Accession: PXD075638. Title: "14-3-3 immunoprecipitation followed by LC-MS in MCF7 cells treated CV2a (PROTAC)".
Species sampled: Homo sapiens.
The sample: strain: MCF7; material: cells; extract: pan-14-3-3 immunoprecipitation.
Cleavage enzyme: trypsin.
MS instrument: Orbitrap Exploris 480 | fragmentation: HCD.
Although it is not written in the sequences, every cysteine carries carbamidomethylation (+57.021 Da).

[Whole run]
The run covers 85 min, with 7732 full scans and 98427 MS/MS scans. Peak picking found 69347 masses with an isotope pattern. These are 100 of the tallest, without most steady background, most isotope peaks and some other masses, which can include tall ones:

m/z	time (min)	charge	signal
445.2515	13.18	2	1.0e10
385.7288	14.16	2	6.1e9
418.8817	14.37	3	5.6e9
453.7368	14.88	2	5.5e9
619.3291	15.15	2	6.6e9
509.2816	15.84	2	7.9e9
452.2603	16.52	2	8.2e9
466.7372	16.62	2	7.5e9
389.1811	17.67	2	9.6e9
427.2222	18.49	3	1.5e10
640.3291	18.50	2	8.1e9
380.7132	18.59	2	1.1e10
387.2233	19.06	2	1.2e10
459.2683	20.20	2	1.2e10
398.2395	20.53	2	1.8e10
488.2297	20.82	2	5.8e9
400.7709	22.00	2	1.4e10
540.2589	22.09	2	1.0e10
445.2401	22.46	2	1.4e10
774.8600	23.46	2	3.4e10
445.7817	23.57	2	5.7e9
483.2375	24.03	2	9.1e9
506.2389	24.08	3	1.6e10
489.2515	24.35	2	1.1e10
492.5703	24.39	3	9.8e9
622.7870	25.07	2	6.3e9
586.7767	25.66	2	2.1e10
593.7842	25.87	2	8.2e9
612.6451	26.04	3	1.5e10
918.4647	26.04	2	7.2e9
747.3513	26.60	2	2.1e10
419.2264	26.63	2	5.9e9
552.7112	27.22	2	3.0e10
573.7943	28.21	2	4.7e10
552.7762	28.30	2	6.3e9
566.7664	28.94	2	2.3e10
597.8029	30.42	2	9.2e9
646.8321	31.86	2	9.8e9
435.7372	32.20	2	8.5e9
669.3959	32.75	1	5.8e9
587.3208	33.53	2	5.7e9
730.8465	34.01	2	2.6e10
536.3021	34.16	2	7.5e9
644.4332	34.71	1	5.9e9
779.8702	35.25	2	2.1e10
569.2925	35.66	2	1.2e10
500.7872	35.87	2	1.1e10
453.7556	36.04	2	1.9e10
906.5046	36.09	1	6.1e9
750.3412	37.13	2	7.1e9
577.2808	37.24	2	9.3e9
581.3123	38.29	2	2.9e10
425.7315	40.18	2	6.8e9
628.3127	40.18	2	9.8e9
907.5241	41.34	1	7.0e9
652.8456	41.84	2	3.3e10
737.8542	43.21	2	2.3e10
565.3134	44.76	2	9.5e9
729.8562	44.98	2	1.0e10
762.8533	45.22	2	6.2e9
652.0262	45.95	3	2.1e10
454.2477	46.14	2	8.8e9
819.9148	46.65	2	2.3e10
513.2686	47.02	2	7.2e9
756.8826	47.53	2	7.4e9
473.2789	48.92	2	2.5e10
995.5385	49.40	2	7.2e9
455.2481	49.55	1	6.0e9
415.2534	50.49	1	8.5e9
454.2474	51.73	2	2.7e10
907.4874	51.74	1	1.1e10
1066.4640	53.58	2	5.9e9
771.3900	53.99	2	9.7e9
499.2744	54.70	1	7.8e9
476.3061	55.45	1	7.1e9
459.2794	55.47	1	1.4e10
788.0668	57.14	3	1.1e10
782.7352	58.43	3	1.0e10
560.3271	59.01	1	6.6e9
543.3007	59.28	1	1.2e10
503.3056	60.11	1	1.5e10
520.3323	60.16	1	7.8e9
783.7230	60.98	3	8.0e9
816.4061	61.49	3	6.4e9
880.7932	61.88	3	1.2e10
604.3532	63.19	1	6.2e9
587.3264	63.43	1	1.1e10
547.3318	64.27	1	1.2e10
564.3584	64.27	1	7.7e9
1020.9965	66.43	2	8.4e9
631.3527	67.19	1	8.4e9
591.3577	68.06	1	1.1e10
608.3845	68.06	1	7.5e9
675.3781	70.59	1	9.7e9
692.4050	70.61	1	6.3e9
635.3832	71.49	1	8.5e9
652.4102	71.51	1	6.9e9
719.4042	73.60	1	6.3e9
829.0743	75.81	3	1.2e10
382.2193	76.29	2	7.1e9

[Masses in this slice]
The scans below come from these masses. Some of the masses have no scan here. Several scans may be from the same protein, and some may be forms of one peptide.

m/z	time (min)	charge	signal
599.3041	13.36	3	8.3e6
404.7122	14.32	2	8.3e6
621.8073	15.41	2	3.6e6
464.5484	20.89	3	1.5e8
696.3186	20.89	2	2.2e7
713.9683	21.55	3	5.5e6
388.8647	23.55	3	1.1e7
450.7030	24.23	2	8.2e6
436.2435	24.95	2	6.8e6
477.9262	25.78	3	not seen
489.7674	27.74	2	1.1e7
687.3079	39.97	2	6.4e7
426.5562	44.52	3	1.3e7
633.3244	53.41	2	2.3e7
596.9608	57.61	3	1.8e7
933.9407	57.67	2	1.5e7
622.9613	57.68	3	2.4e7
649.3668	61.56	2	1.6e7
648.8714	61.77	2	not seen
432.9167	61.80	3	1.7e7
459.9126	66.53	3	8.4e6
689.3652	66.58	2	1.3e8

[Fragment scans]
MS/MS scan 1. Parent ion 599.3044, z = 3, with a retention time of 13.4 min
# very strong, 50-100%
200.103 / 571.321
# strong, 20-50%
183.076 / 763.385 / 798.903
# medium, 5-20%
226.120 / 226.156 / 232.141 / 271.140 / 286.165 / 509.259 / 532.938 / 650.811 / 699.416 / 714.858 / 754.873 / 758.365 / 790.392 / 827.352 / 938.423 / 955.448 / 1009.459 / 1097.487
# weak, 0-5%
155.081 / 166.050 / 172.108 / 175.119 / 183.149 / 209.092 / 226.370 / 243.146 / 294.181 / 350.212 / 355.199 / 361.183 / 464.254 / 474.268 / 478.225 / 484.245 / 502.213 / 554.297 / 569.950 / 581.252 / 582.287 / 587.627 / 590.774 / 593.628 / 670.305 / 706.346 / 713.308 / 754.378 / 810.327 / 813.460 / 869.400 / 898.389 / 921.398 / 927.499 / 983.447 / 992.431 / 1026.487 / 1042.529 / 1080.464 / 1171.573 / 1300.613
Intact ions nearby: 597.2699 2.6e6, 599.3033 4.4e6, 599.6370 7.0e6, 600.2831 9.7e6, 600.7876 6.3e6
Putative peptide: no confident match

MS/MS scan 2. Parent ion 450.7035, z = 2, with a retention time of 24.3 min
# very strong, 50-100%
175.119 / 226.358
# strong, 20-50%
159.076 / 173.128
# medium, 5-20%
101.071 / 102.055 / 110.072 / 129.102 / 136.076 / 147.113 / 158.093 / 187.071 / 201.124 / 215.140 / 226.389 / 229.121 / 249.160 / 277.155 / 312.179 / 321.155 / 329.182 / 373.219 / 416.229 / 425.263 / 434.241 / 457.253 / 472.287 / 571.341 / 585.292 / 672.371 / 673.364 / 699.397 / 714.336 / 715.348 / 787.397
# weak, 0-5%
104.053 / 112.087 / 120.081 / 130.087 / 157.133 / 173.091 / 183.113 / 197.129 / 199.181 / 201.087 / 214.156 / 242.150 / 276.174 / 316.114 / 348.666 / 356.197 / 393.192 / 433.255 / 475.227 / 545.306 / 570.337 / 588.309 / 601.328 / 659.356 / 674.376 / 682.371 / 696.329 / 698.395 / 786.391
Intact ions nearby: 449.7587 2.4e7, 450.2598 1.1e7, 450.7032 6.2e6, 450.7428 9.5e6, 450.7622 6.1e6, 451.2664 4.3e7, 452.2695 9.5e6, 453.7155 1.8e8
Putative peptide: unknown
Some peaks fit a peptide that may have been co-isolated: LDAEVPTR (2+, m/z 450.74): 175.119: y1; 229.121: b2; 373.219: y3; 472.287: y4; 601.328: y5; 672.371: y6; 787.397: y7

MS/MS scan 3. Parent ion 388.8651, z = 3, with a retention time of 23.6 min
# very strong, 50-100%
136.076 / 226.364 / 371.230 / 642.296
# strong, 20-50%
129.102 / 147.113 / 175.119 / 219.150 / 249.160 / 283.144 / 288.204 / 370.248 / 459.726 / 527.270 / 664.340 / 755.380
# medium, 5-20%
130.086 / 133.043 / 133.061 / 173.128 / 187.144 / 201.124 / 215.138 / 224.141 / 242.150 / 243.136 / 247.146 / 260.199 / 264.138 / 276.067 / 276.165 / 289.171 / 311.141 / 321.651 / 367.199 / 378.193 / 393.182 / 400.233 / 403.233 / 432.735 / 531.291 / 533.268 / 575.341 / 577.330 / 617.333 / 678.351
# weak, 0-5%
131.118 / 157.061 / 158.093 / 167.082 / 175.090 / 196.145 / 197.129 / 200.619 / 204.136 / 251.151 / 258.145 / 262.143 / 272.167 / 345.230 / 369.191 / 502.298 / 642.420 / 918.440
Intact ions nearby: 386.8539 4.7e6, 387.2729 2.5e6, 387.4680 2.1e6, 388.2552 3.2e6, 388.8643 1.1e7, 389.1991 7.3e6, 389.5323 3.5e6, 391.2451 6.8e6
Putative peptide: VFYIDHNTR
Posterior probability: 0.99
Interpreted peaks: 136.076: immonium Y; 158.093: y1-NH3; 175.119: y1; 219.150: a2; 247.146: b2; 264.138: y4²⁺; 276.165: y2; 321.651: y5²⁺; 369.191: y6-H2O²⁺; 378.193: y6²⁺; 459.726: y7²⁺; 527.270: y4; 642.296: y5; 755.380: y6; 918.440: y7

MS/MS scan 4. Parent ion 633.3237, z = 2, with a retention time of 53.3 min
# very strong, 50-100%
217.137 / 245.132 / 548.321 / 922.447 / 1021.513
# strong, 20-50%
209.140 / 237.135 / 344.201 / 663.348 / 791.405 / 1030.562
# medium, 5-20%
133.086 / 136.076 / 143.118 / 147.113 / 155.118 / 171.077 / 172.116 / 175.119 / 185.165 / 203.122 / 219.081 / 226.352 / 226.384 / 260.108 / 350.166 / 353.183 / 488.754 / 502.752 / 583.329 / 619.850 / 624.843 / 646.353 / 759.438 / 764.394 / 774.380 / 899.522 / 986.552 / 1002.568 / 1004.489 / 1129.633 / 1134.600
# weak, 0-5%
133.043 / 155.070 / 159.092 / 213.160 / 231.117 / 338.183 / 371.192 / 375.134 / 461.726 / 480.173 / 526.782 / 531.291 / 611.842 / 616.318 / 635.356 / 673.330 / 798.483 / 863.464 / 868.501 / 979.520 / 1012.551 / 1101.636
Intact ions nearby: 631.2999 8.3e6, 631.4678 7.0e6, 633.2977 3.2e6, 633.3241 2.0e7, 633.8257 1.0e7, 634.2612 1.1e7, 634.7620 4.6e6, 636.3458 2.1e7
Putative peptide: MLVMQDPIYR
Posterior probability: 0.99
Interpreted peaks: 136.076: immonium Y; 175.119: y1; 185.165: internal-LV-CO; 203.122: internal-VM-CO; 213.160: internal-LV; 217.137: a2; 231.117: internal-VM; 245.132: b2; 260.108: internal-MQ; 338.183: y2; 344.201: b3; 375.134: internal-MQD; 461.726: y7²⁺; 502.752: y8-NH3²⁺; 531.291: y4-NH3; 548.321: y4; 663.348: y5; 774.380: y6-NH3; 791.405: y6; 922.447: y7; 1004.489: y8-NH3; 1021.513: y8; 1134.600: y9

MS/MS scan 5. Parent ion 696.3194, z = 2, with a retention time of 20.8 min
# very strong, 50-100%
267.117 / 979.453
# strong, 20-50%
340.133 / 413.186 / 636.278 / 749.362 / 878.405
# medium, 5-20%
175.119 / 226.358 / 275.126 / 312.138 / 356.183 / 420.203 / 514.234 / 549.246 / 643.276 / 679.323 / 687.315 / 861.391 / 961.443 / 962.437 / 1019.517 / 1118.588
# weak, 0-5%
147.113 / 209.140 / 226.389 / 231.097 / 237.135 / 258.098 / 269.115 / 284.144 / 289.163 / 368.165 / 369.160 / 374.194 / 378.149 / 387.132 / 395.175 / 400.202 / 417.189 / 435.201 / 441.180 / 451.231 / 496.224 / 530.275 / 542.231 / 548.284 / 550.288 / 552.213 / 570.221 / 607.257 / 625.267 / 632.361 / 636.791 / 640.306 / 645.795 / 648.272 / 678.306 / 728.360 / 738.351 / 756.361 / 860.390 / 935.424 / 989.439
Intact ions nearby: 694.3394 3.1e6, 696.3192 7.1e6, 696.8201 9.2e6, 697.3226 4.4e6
Putative peptide: [Formyl]-NTRNEISEMNR
Posterior probability: 0.85
Interpreted peaks: 175.119: y1; 289.163: y2; 420.203: y3; 496.224: b4-H2O; 514.234: b4; 549.246: y4; 625.267: b5-H2O; 636.278: y5; 643.276: b5; 687.315: precursor-H2O²⁺; 738.351: b6-H2O; 749.362: y6; 756.361: b6; 860.390: y7-H2O; 878.405: y7

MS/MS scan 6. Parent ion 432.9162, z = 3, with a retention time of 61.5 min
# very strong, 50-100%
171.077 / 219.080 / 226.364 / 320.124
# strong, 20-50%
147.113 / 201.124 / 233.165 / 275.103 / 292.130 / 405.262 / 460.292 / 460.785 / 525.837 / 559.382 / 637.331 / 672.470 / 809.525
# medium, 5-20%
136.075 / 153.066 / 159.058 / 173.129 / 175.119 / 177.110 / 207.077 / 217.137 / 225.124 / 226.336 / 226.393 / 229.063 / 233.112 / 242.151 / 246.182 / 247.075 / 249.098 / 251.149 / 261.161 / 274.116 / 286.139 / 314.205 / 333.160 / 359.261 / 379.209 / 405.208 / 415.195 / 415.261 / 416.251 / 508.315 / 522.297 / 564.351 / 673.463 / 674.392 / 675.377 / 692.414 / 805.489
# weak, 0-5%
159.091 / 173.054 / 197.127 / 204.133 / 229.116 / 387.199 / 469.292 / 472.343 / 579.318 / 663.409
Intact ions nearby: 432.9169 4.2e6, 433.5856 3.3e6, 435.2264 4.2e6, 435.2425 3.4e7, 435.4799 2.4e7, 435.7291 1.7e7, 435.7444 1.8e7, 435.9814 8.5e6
Putative peptide: DMLQHISLLVK
Posterior probability: 0.99
Interpreted peaks: 147.113: y1; 219.080: a2; 229.063: b2-H2O; 246.182: y2; 247.075: b2; 359.261: y3; 379.209: internal-LQH; 405.262: y7²⁺; 460.292: y8-H2O²⁺; 460.785: y8-NH3²⁺; 469.292: y8²⁺; 525.837: y9²⁺; 559.382: y5; 672.470: y6; 809.525: y7

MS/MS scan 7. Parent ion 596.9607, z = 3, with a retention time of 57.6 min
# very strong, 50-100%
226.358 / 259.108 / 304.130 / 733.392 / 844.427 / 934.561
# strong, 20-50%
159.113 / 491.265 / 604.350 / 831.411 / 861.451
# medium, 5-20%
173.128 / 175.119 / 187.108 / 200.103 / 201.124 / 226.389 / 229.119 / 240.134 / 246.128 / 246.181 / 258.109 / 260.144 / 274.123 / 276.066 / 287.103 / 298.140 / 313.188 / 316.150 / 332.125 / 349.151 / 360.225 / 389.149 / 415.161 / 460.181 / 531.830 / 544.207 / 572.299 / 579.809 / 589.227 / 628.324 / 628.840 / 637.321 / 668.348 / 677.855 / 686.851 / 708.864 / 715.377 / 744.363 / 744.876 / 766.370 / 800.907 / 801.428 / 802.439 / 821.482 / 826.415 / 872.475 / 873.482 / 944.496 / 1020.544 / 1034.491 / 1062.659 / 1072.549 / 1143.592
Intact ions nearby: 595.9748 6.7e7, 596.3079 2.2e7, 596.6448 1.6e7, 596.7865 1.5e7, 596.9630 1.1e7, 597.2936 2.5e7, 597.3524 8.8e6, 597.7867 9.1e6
Putative peptide: GSLDCLAQIYGHEGLR
Posterior probability: 0.90
Interpreted peaks: 175.119: y1; 240.134: b3-H2O; 572.299: y10²⁺; 628.840: y11²⁺; 668.348: y6; 708.864: y12²⁺; 766.370: y13²⁺; 831.411: y7; 944.496: y8; 1072.549: y9; 1143.592: y10

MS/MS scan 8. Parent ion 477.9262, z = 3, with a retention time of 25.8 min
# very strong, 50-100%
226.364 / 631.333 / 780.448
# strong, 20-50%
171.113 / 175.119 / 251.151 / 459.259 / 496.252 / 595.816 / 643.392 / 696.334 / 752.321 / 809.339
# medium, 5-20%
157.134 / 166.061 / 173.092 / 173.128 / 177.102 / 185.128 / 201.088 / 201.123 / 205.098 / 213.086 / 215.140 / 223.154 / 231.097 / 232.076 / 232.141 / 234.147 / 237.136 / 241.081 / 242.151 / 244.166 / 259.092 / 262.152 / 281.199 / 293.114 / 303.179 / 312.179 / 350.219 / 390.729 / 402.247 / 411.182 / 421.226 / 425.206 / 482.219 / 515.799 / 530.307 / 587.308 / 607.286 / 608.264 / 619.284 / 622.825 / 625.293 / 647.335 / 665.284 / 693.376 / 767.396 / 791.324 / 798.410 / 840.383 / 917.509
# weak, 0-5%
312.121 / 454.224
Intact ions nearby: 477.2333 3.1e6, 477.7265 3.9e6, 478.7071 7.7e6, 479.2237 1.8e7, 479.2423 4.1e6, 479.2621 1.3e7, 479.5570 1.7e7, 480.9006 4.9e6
Putative peptide: GLACLHHLQNLR
Posterior probability: 0.99
Interpreted peaks: 157.134: internal-LA-CO; 171.113: b2; 175.119: y1; 185.128: internal-LA; 223.154: internal-LH-CO; 232.076: internal-AC; 242.151: b3; 251.151: internal-LH; 390.729: y6²⁺; 402.247: y3; 411.182: internal-CLH; 421.226: y10³⁺; 459.259: y7²⁺; 482.219: internal-ACLH; 515.799: y8²⁺; 530.307: y4; 587.308: y9-NH3²⁺; 595.816: y9²⁺; 622.825: y10-NH3²⁺; 631.333: y10²⁺; 643.392: y5; 780.448: y6; 917.509: y7
Probably mixed in: FGSGMNMGR (2+, m/z 478.71): 205.098: b2; 232.141: y2; 608.264: y5; 665.284: y6; 752.321: y7; 809.339: y8

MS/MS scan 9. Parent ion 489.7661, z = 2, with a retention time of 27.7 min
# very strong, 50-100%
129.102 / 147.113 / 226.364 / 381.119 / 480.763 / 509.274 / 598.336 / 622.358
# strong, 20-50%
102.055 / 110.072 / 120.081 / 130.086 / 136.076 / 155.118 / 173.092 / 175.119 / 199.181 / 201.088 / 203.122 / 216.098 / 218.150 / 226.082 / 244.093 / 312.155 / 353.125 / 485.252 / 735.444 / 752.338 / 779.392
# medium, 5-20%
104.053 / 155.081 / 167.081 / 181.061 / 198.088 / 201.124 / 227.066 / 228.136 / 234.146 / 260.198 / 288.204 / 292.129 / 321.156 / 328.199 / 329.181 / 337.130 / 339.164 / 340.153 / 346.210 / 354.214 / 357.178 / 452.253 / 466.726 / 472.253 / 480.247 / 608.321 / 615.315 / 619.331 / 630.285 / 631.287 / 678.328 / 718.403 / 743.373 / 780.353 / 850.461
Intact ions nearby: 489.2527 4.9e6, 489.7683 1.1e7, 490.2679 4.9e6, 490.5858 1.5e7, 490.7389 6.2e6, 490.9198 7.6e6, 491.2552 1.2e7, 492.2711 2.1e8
Putative peptide: QDILYQAK
Posterior probability: 0.99
Interpreted peaks: 129.102: y1-H2O; 130.086: y1-NH3; 136.076: immonium Y; 147.113: y1; 201.124: y2-NH3; 216.098: a2; 218.150: y2; 226.082: b2-H2O; 227.066: b2-NH3; 244.093: b2; 292.129: internal-YQ; 328.199: y3-H2O; 329.181: a3; 339.164: b3-H2O; 340.153: b3-NH3; 346.210: y3; 357.178: b3; 452.253: b4-H2O; 480.763: precursor-H2O²⁺; 509.274: y4; 615.315: b5-H2O; 622.358: y5; 735.444: y6; 743.373: b6-H2O; 850.461: y7

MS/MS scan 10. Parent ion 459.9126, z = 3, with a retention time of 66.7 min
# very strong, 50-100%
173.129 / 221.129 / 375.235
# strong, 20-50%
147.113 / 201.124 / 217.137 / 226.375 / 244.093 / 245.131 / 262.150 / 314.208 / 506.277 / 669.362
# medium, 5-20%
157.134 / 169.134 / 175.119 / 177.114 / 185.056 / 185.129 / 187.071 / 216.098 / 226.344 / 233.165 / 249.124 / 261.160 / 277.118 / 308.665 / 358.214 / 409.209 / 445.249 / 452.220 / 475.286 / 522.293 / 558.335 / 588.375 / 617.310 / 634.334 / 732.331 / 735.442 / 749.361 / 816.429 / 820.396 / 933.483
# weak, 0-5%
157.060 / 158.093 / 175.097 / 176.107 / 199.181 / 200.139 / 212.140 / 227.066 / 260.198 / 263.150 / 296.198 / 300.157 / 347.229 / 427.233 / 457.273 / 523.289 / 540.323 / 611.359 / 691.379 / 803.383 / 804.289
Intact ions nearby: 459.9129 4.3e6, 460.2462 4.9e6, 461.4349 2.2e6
Putative peptide: TVLMLADQMISR
Posterior probability: 0.99
Interpreted peaks: 157.134: internal-LA-CO; 158.093: y1-NH3; 173.129: a2; 175.119: y1; 185.129: internal-LA; 187.071: internal-AD; 201.124: b2; 216.098: internal-DQ-CO; 244.093: internal-DQ; 245.131: y4-NH3²⁺; 262.150: y2; 296.198: b3-H2O; 300.157: internal-LAD; 308.665: y5-H2O²⁺; 314.208: b3; 358.214: internal-LML; 375.235: y3; 427.233: b4-H2O; 445.249: b4; 506.277: y4; 540.323: b5-H2O; 558.335: b5; 611.359: b6-H2O; 617.310: y5-NH3; 634.334: y5; 732.331: y6-NH3; 749.361: y6; 820.396: y7; 933.483: y8
Probably mixed in: TFFLFDK (2+, m/z 459.24): 147.113: y1; 249.124: b2; 409.209: y3; 522.293: y4; 669.362: y5; 816.429: y6

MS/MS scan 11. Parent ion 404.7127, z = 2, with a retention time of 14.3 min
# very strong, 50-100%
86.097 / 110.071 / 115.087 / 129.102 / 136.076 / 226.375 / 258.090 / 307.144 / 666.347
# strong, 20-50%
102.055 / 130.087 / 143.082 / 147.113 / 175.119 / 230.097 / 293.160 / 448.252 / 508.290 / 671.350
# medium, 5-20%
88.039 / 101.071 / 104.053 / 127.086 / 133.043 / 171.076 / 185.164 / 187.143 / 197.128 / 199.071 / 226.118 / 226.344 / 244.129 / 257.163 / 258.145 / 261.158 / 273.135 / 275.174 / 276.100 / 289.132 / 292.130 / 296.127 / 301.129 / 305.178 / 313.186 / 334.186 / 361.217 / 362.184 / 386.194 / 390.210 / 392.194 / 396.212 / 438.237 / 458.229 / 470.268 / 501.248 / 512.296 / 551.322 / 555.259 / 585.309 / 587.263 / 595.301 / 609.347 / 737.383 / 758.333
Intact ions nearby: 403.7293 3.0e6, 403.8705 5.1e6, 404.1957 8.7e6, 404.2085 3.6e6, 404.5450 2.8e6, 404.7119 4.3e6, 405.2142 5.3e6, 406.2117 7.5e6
Putative peptide: AADLYQK
Posterior probability: 0.99
Interpreted peaks: 86.097: immonium L/I; 88.039: immonium D; 101.071: immonium Q; 115.087: a2; 129.102: y1-H2O; 130.087: y1-NH3; 136.076: immonium Y; 143.082: b2; 147.113: y1; 257.163: y2-H2O; 258.145: y2-NH3; 275.174: y2; 438.237: y3; 551.322: y4; 666.347: y5; 737.383: y6

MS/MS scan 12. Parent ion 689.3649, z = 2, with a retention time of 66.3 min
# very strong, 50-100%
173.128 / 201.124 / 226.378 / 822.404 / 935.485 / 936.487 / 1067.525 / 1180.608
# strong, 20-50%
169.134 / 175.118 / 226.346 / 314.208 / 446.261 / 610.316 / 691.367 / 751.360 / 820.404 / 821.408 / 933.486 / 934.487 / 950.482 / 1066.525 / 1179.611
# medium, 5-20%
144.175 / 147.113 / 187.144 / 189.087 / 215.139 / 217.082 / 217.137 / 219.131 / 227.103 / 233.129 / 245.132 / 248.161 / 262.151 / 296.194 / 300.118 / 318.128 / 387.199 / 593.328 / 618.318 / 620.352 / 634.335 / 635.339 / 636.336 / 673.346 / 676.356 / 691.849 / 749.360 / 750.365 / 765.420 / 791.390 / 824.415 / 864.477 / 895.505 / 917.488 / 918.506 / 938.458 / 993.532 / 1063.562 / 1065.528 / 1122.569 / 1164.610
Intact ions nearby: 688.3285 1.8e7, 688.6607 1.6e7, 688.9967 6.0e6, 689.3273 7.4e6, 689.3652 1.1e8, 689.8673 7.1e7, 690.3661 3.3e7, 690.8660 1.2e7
The same neutral mass as scan 10, at another charge and at about the same time. Recurring here: scan 10's b2, b3, y1, y2, y5, y6, y7 and y8.
Putative peptide: TVLMLADQMISR
Posterior probability: 0.99
Interpreted peaks: 173.128: a2; 175.118: y1; 201.124: b2; 262.151: y2; 296.194: b3-H2O; 314.208: b3; 634.335: y5; 749.360: y6; 820.404: y7; 933.486: y8

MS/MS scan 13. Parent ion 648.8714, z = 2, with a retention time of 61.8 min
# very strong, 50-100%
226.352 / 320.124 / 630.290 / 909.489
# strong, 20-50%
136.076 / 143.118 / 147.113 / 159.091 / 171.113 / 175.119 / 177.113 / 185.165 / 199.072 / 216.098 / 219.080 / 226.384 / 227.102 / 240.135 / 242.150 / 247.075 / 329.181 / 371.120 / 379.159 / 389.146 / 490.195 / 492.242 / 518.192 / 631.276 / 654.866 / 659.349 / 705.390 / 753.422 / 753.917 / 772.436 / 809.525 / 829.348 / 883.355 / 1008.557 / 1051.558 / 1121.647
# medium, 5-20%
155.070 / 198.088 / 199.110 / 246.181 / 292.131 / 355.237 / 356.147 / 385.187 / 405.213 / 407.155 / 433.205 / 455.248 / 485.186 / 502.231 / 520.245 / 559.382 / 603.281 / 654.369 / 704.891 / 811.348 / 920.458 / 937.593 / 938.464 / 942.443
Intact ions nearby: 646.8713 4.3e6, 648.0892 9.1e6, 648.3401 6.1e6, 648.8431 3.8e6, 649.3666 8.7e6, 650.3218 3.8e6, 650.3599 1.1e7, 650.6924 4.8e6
The same neutral mass as scan 6, in a different charge state and at about the same time. The peaks in common include scan 6's b2, y1, y2, y5 and y7.
Putative peptide: DMLQHISLLVK
Posterior probability: 0.90
Interpreted peaks: 147.113: y1; 219.080: a2; 246.181: y2; 247.075: b2; 559.382: y5; 809.525: y7; 920.458: b8-H2O; 1051.558: b9
Probably mixed in: EKPEEESLAAPTWLVHLQQVER (4+, m/z 648.09): 175.119: y1; 659.349: y5; 772.436: y6; 909.489: y7; 942.443: b8; 1008.557: y8; 1121.647: y9

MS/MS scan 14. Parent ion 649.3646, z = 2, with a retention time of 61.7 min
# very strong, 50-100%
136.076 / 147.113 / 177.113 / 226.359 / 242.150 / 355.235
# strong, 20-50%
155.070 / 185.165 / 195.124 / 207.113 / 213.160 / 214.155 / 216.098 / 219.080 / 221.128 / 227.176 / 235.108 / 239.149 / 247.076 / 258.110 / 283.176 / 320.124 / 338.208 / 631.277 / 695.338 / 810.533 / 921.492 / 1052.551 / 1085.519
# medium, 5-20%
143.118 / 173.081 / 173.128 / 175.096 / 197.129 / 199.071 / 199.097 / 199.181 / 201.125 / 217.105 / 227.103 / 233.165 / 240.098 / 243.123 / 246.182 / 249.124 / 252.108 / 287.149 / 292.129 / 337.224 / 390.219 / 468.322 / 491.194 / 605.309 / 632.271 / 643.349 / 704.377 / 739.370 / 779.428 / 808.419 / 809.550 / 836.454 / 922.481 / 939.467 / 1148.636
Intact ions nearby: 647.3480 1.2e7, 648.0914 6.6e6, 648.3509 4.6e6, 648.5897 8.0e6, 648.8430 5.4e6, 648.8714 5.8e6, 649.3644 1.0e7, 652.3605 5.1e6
Putative peptide: unidentified

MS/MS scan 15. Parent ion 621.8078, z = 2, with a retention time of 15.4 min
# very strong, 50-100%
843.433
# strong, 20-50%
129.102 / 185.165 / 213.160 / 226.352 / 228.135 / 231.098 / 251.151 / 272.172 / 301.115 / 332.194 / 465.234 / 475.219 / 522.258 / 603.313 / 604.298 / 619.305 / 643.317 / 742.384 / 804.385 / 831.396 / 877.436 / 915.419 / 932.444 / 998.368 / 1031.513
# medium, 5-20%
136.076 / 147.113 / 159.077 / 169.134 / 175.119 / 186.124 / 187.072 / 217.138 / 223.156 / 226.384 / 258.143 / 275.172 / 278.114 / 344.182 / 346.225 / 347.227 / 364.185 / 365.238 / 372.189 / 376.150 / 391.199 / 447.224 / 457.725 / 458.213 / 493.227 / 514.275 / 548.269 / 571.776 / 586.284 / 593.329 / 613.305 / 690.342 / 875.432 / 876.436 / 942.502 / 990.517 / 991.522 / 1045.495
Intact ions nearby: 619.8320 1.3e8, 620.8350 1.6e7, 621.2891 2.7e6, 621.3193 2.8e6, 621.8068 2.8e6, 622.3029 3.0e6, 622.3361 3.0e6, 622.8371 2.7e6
Putative peptide: GENVTVENQPR
Posterior probability: 0.99
Interpreted peaks: 159.077: a2; 175.119: y1; 187.072: b2; 272.172: y2; 301.115: b3; 514.275: y4; 643.317: y5; 742.384: y6; 843.433: y7; 942.502: y8
Probably mixed in: VLVQNAAGSQEK (2+, m/z 622.34): 147.113: y1; 213.160: b2; 548.269: y5; 619.305: y6; 690.342: y7; 804.385: y8; 932.444: y9; 1031.513: y10

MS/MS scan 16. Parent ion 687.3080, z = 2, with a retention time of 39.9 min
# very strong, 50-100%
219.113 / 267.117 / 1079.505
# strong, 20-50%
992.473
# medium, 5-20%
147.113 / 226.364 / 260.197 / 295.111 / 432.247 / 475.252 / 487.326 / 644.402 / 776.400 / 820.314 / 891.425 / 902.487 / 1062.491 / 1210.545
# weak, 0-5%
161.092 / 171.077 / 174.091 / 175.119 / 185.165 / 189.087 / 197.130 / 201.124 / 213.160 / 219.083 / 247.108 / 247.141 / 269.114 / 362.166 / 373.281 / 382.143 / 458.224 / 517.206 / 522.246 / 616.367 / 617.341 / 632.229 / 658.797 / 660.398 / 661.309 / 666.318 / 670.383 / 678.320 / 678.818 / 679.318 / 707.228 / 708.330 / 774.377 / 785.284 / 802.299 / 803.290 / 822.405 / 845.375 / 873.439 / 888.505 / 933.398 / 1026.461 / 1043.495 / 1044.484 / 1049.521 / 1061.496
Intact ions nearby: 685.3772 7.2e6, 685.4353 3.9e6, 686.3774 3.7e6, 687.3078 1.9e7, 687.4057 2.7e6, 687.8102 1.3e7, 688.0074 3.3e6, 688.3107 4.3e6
Putative peptide: no reliable match

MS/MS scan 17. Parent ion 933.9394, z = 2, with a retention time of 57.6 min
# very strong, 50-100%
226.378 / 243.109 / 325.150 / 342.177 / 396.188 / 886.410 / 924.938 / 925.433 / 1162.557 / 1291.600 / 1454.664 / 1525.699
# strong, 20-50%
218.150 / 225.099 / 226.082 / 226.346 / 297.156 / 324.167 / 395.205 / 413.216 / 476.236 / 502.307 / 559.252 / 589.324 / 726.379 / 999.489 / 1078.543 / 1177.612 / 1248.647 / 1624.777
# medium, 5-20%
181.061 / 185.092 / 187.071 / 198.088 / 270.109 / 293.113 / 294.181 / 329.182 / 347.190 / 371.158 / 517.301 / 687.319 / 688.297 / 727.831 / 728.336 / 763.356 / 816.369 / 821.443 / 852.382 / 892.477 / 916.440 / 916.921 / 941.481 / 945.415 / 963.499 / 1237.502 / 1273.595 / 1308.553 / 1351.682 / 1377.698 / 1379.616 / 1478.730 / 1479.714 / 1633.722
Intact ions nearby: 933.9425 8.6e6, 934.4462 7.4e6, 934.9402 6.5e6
Putative peptide: QNVAYEYLCHLEEAK
Posterior probability: 0.99
Interpreted peaks: 218.150: y2; 225.099: b2-H2O; 226.082: b2-NH3; 243.109: b2; 293.113: internal-YE; 324.167: b3-H2O; 325.150: b3-NH3; 329.182: y3-H2O; 342.177: b3; 347.190: y3; 395.205: b4-H2O; 396.188: b4-NH3; 413.216: b4; 476.236: y4; 559.252: b5-NH3; 589.324: y5; 688.297: b6-NH3; 726.379: y6; 727.831: y11²⁺; 728.336: y11²⁺ isotope; 763.356: y12²⁺; 816.369: b13-H2O²⁺; 886.410: y7; 924.938: precursor-H2O²⁺; 925.433: precursor-NH3²⁺; 999.489: y8; 1162.557: y9; 1273.595: y10-H2O; 1291.600: y10; 1454.664: y11; 1525.699: y12; 1624.777: y13

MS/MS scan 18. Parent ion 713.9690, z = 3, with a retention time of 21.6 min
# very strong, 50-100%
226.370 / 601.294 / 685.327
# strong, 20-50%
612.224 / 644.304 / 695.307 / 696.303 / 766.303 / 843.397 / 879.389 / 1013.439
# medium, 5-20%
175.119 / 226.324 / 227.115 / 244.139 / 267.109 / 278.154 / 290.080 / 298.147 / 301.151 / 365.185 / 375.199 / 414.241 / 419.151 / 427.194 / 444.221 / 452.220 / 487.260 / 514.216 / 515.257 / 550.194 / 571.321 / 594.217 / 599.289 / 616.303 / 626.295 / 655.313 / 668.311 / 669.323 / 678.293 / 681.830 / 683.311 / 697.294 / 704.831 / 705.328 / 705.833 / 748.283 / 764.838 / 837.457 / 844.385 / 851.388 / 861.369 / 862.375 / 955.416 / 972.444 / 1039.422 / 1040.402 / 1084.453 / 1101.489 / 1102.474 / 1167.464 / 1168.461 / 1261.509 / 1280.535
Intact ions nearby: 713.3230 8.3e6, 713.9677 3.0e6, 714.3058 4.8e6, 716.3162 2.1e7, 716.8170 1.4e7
Putative peptide: EHSEEPGICEEQNPEAER
Posterior probability: 0.99
Interpreted peaks: 175.119: y1; 267.109: b2; 301.151: y5²⁺; 375.199: y3; 594.217: b5-H2O; 601.294: y5; 612.224: b5; 748.283: b7-H2O; 764.838: y13²⁺; 766.303: b7; 843.397: y7; 851.388: a8; 861.369: b8-H2O; 879.389: b8; 955.416: y8-NH3; 972.444: y8; 1039.422: b9; 1084.453: y9-NH3; 1101.489: y9; 1168.461: b10; 1261.509: y10

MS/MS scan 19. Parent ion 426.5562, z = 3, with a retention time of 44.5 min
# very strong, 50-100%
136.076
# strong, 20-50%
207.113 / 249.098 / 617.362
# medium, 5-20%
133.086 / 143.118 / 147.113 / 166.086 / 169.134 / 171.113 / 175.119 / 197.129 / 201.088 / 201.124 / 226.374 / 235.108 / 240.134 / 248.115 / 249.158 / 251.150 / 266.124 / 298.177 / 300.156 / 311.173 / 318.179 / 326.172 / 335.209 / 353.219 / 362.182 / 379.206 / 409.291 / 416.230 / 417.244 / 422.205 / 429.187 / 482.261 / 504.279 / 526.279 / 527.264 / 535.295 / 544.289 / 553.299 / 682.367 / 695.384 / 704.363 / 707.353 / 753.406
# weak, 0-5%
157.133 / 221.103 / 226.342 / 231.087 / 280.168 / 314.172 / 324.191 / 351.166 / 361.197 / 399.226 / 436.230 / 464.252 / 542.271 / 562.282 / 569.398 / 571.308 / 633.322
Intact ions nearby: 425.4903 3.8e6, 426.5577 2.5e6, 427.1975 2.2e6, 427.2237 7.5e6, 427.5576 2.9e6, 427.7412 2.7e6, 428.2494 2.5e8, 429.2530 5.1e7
Putative peptide: EKLEAYQHLF
Posterior probability: 0.85
Interpreted peaks: 136.076: immonium Y; 166.086: y1; 240.134: b2-H2O; 314.172: internal-LEA; 353.219: b3-H2O; 416.230: y3; 429.187: internal-YQH; 482.261: b4-H2O; 526.279: y4-H2O; 527.264: y4-NH3; 542.271: internal-YQHL; 544.289: y4; 553.299: b5-H2O; 571.308: b5; 707.353: y5

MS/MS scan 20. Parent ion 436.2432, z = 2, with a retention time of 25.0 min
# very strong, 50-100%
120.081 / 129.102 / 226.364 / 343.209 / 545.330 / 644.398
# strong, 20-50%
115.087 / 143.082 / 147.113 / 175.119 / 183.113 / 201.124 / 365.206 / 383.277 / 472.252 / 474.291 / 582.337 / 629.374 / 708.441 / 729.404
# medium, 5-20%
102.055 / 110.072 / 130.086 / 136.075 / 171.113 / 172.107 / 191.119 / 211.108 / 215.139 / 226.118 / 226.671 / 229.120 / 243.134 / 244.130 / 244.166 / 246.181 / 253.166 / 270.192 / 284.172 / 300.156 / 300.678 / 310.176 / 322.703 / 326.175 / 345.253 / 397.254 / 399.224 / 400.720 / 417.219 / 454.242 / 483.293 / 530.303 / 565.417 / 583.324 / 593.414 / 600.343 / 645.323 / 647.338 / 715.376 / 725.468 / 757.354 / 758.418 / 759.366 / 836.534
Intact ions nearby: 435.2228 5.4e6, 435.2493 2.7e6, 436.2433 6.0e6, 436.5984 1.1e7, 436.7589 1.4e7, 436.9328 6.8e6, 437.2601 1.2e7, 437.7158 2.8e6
Putative peptide: AAPWASLR
Posterior probability: 0.85
Interpreted peaks: 115.087: a2; 143.082: b2; 175.119: y1; 365.206: y6²⁺; 400.720: y7²⁺; 729.404: y6
Probably mixed in: LRLPLDKEPAR (3+, m/z 436.60): 270.192: b2; 343.209: y3; 383.277: b3; 472.252: y4; 593.414: b5; 600.343: y5; 708.441: b6; 715.376: y6; 836.534: b7

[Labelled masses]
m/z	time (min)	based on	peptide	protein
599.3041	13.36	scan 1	unlabelled	-
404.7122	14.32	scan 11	AADLYQK	IQGAP1
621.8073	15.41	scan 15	GENVTVENQPR	EXOC4
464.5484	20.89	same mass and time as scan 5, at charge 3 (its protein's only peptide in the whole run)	[Formyl]-NTRNEISEMNR	KRT7 (or a close relative) (rests on one peptide)
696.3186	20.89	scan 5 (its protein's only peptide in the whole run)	[Formyl]-NTRNEISEMNR	KRT7 (or a close relative) (rests on one peptide)
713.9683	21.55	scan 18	EHSEEPGICEEQNPEAER	CRACD
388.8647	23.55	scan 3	VFYIDHNTR	WWC3 (or a close relative)
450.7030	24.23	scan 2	unlabelled	-
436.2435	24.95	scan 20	AAPWASLR	DMAC2
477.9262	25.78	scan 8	GLACLHHLQNLR	DMAC2
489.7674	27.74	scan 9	QDILYQAK	IQGAP1
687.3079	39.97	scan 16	unlabelled	-
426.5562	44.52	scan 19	EKLEAYQHLF	IQGAP1
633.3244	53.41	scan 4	MLVMQDPIYR	NOS1AP
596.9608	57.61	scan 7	GSLDCLAQIYGHEGLR	SLC25A29
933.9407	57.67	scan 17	QNVAYEYLCHLEEAK	IQGAP1
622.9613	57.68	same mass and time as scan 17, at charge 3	QNVAYEYLCHLEEAK	IQGAP1
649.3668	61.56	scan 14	unlabelled	-
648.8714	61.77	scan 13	DMLQHISLLVK	NOS1AP
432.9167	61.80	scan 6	DMLQHISLLVK	NOS1AP
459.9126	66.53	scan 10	TVLMLADQMISR	CSNK1A1 (or a close relative)
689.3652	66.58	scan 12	TVLMLADQMISR	CSNK1A1 (or a close relative)

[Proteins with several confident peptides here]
- Scans 4, 6 and 13: 2 peptides of Carboxyl-terminal PDZ ligand of neuronal nitric oxide synthase protein (NOS1AP, O75052). These scans cover residues 106-115 and 344-354 of its 506 residues.
- Scans 8 and 20: 2 peptides of Distal membrane-arm assembly complex protein 2 (DMAC2, Q9NW81). These scans cover residues 2-9 and 191-202 of its 257 residues.
- Scans 9, 11, 17 and 19: 4 peptides of Ras GTPase-activating-like protein IQGAP1 (IQGAP1, P46940). These scans cover residues 37-51, 259-266, 425-431 and 967-976 of its 1657 residues.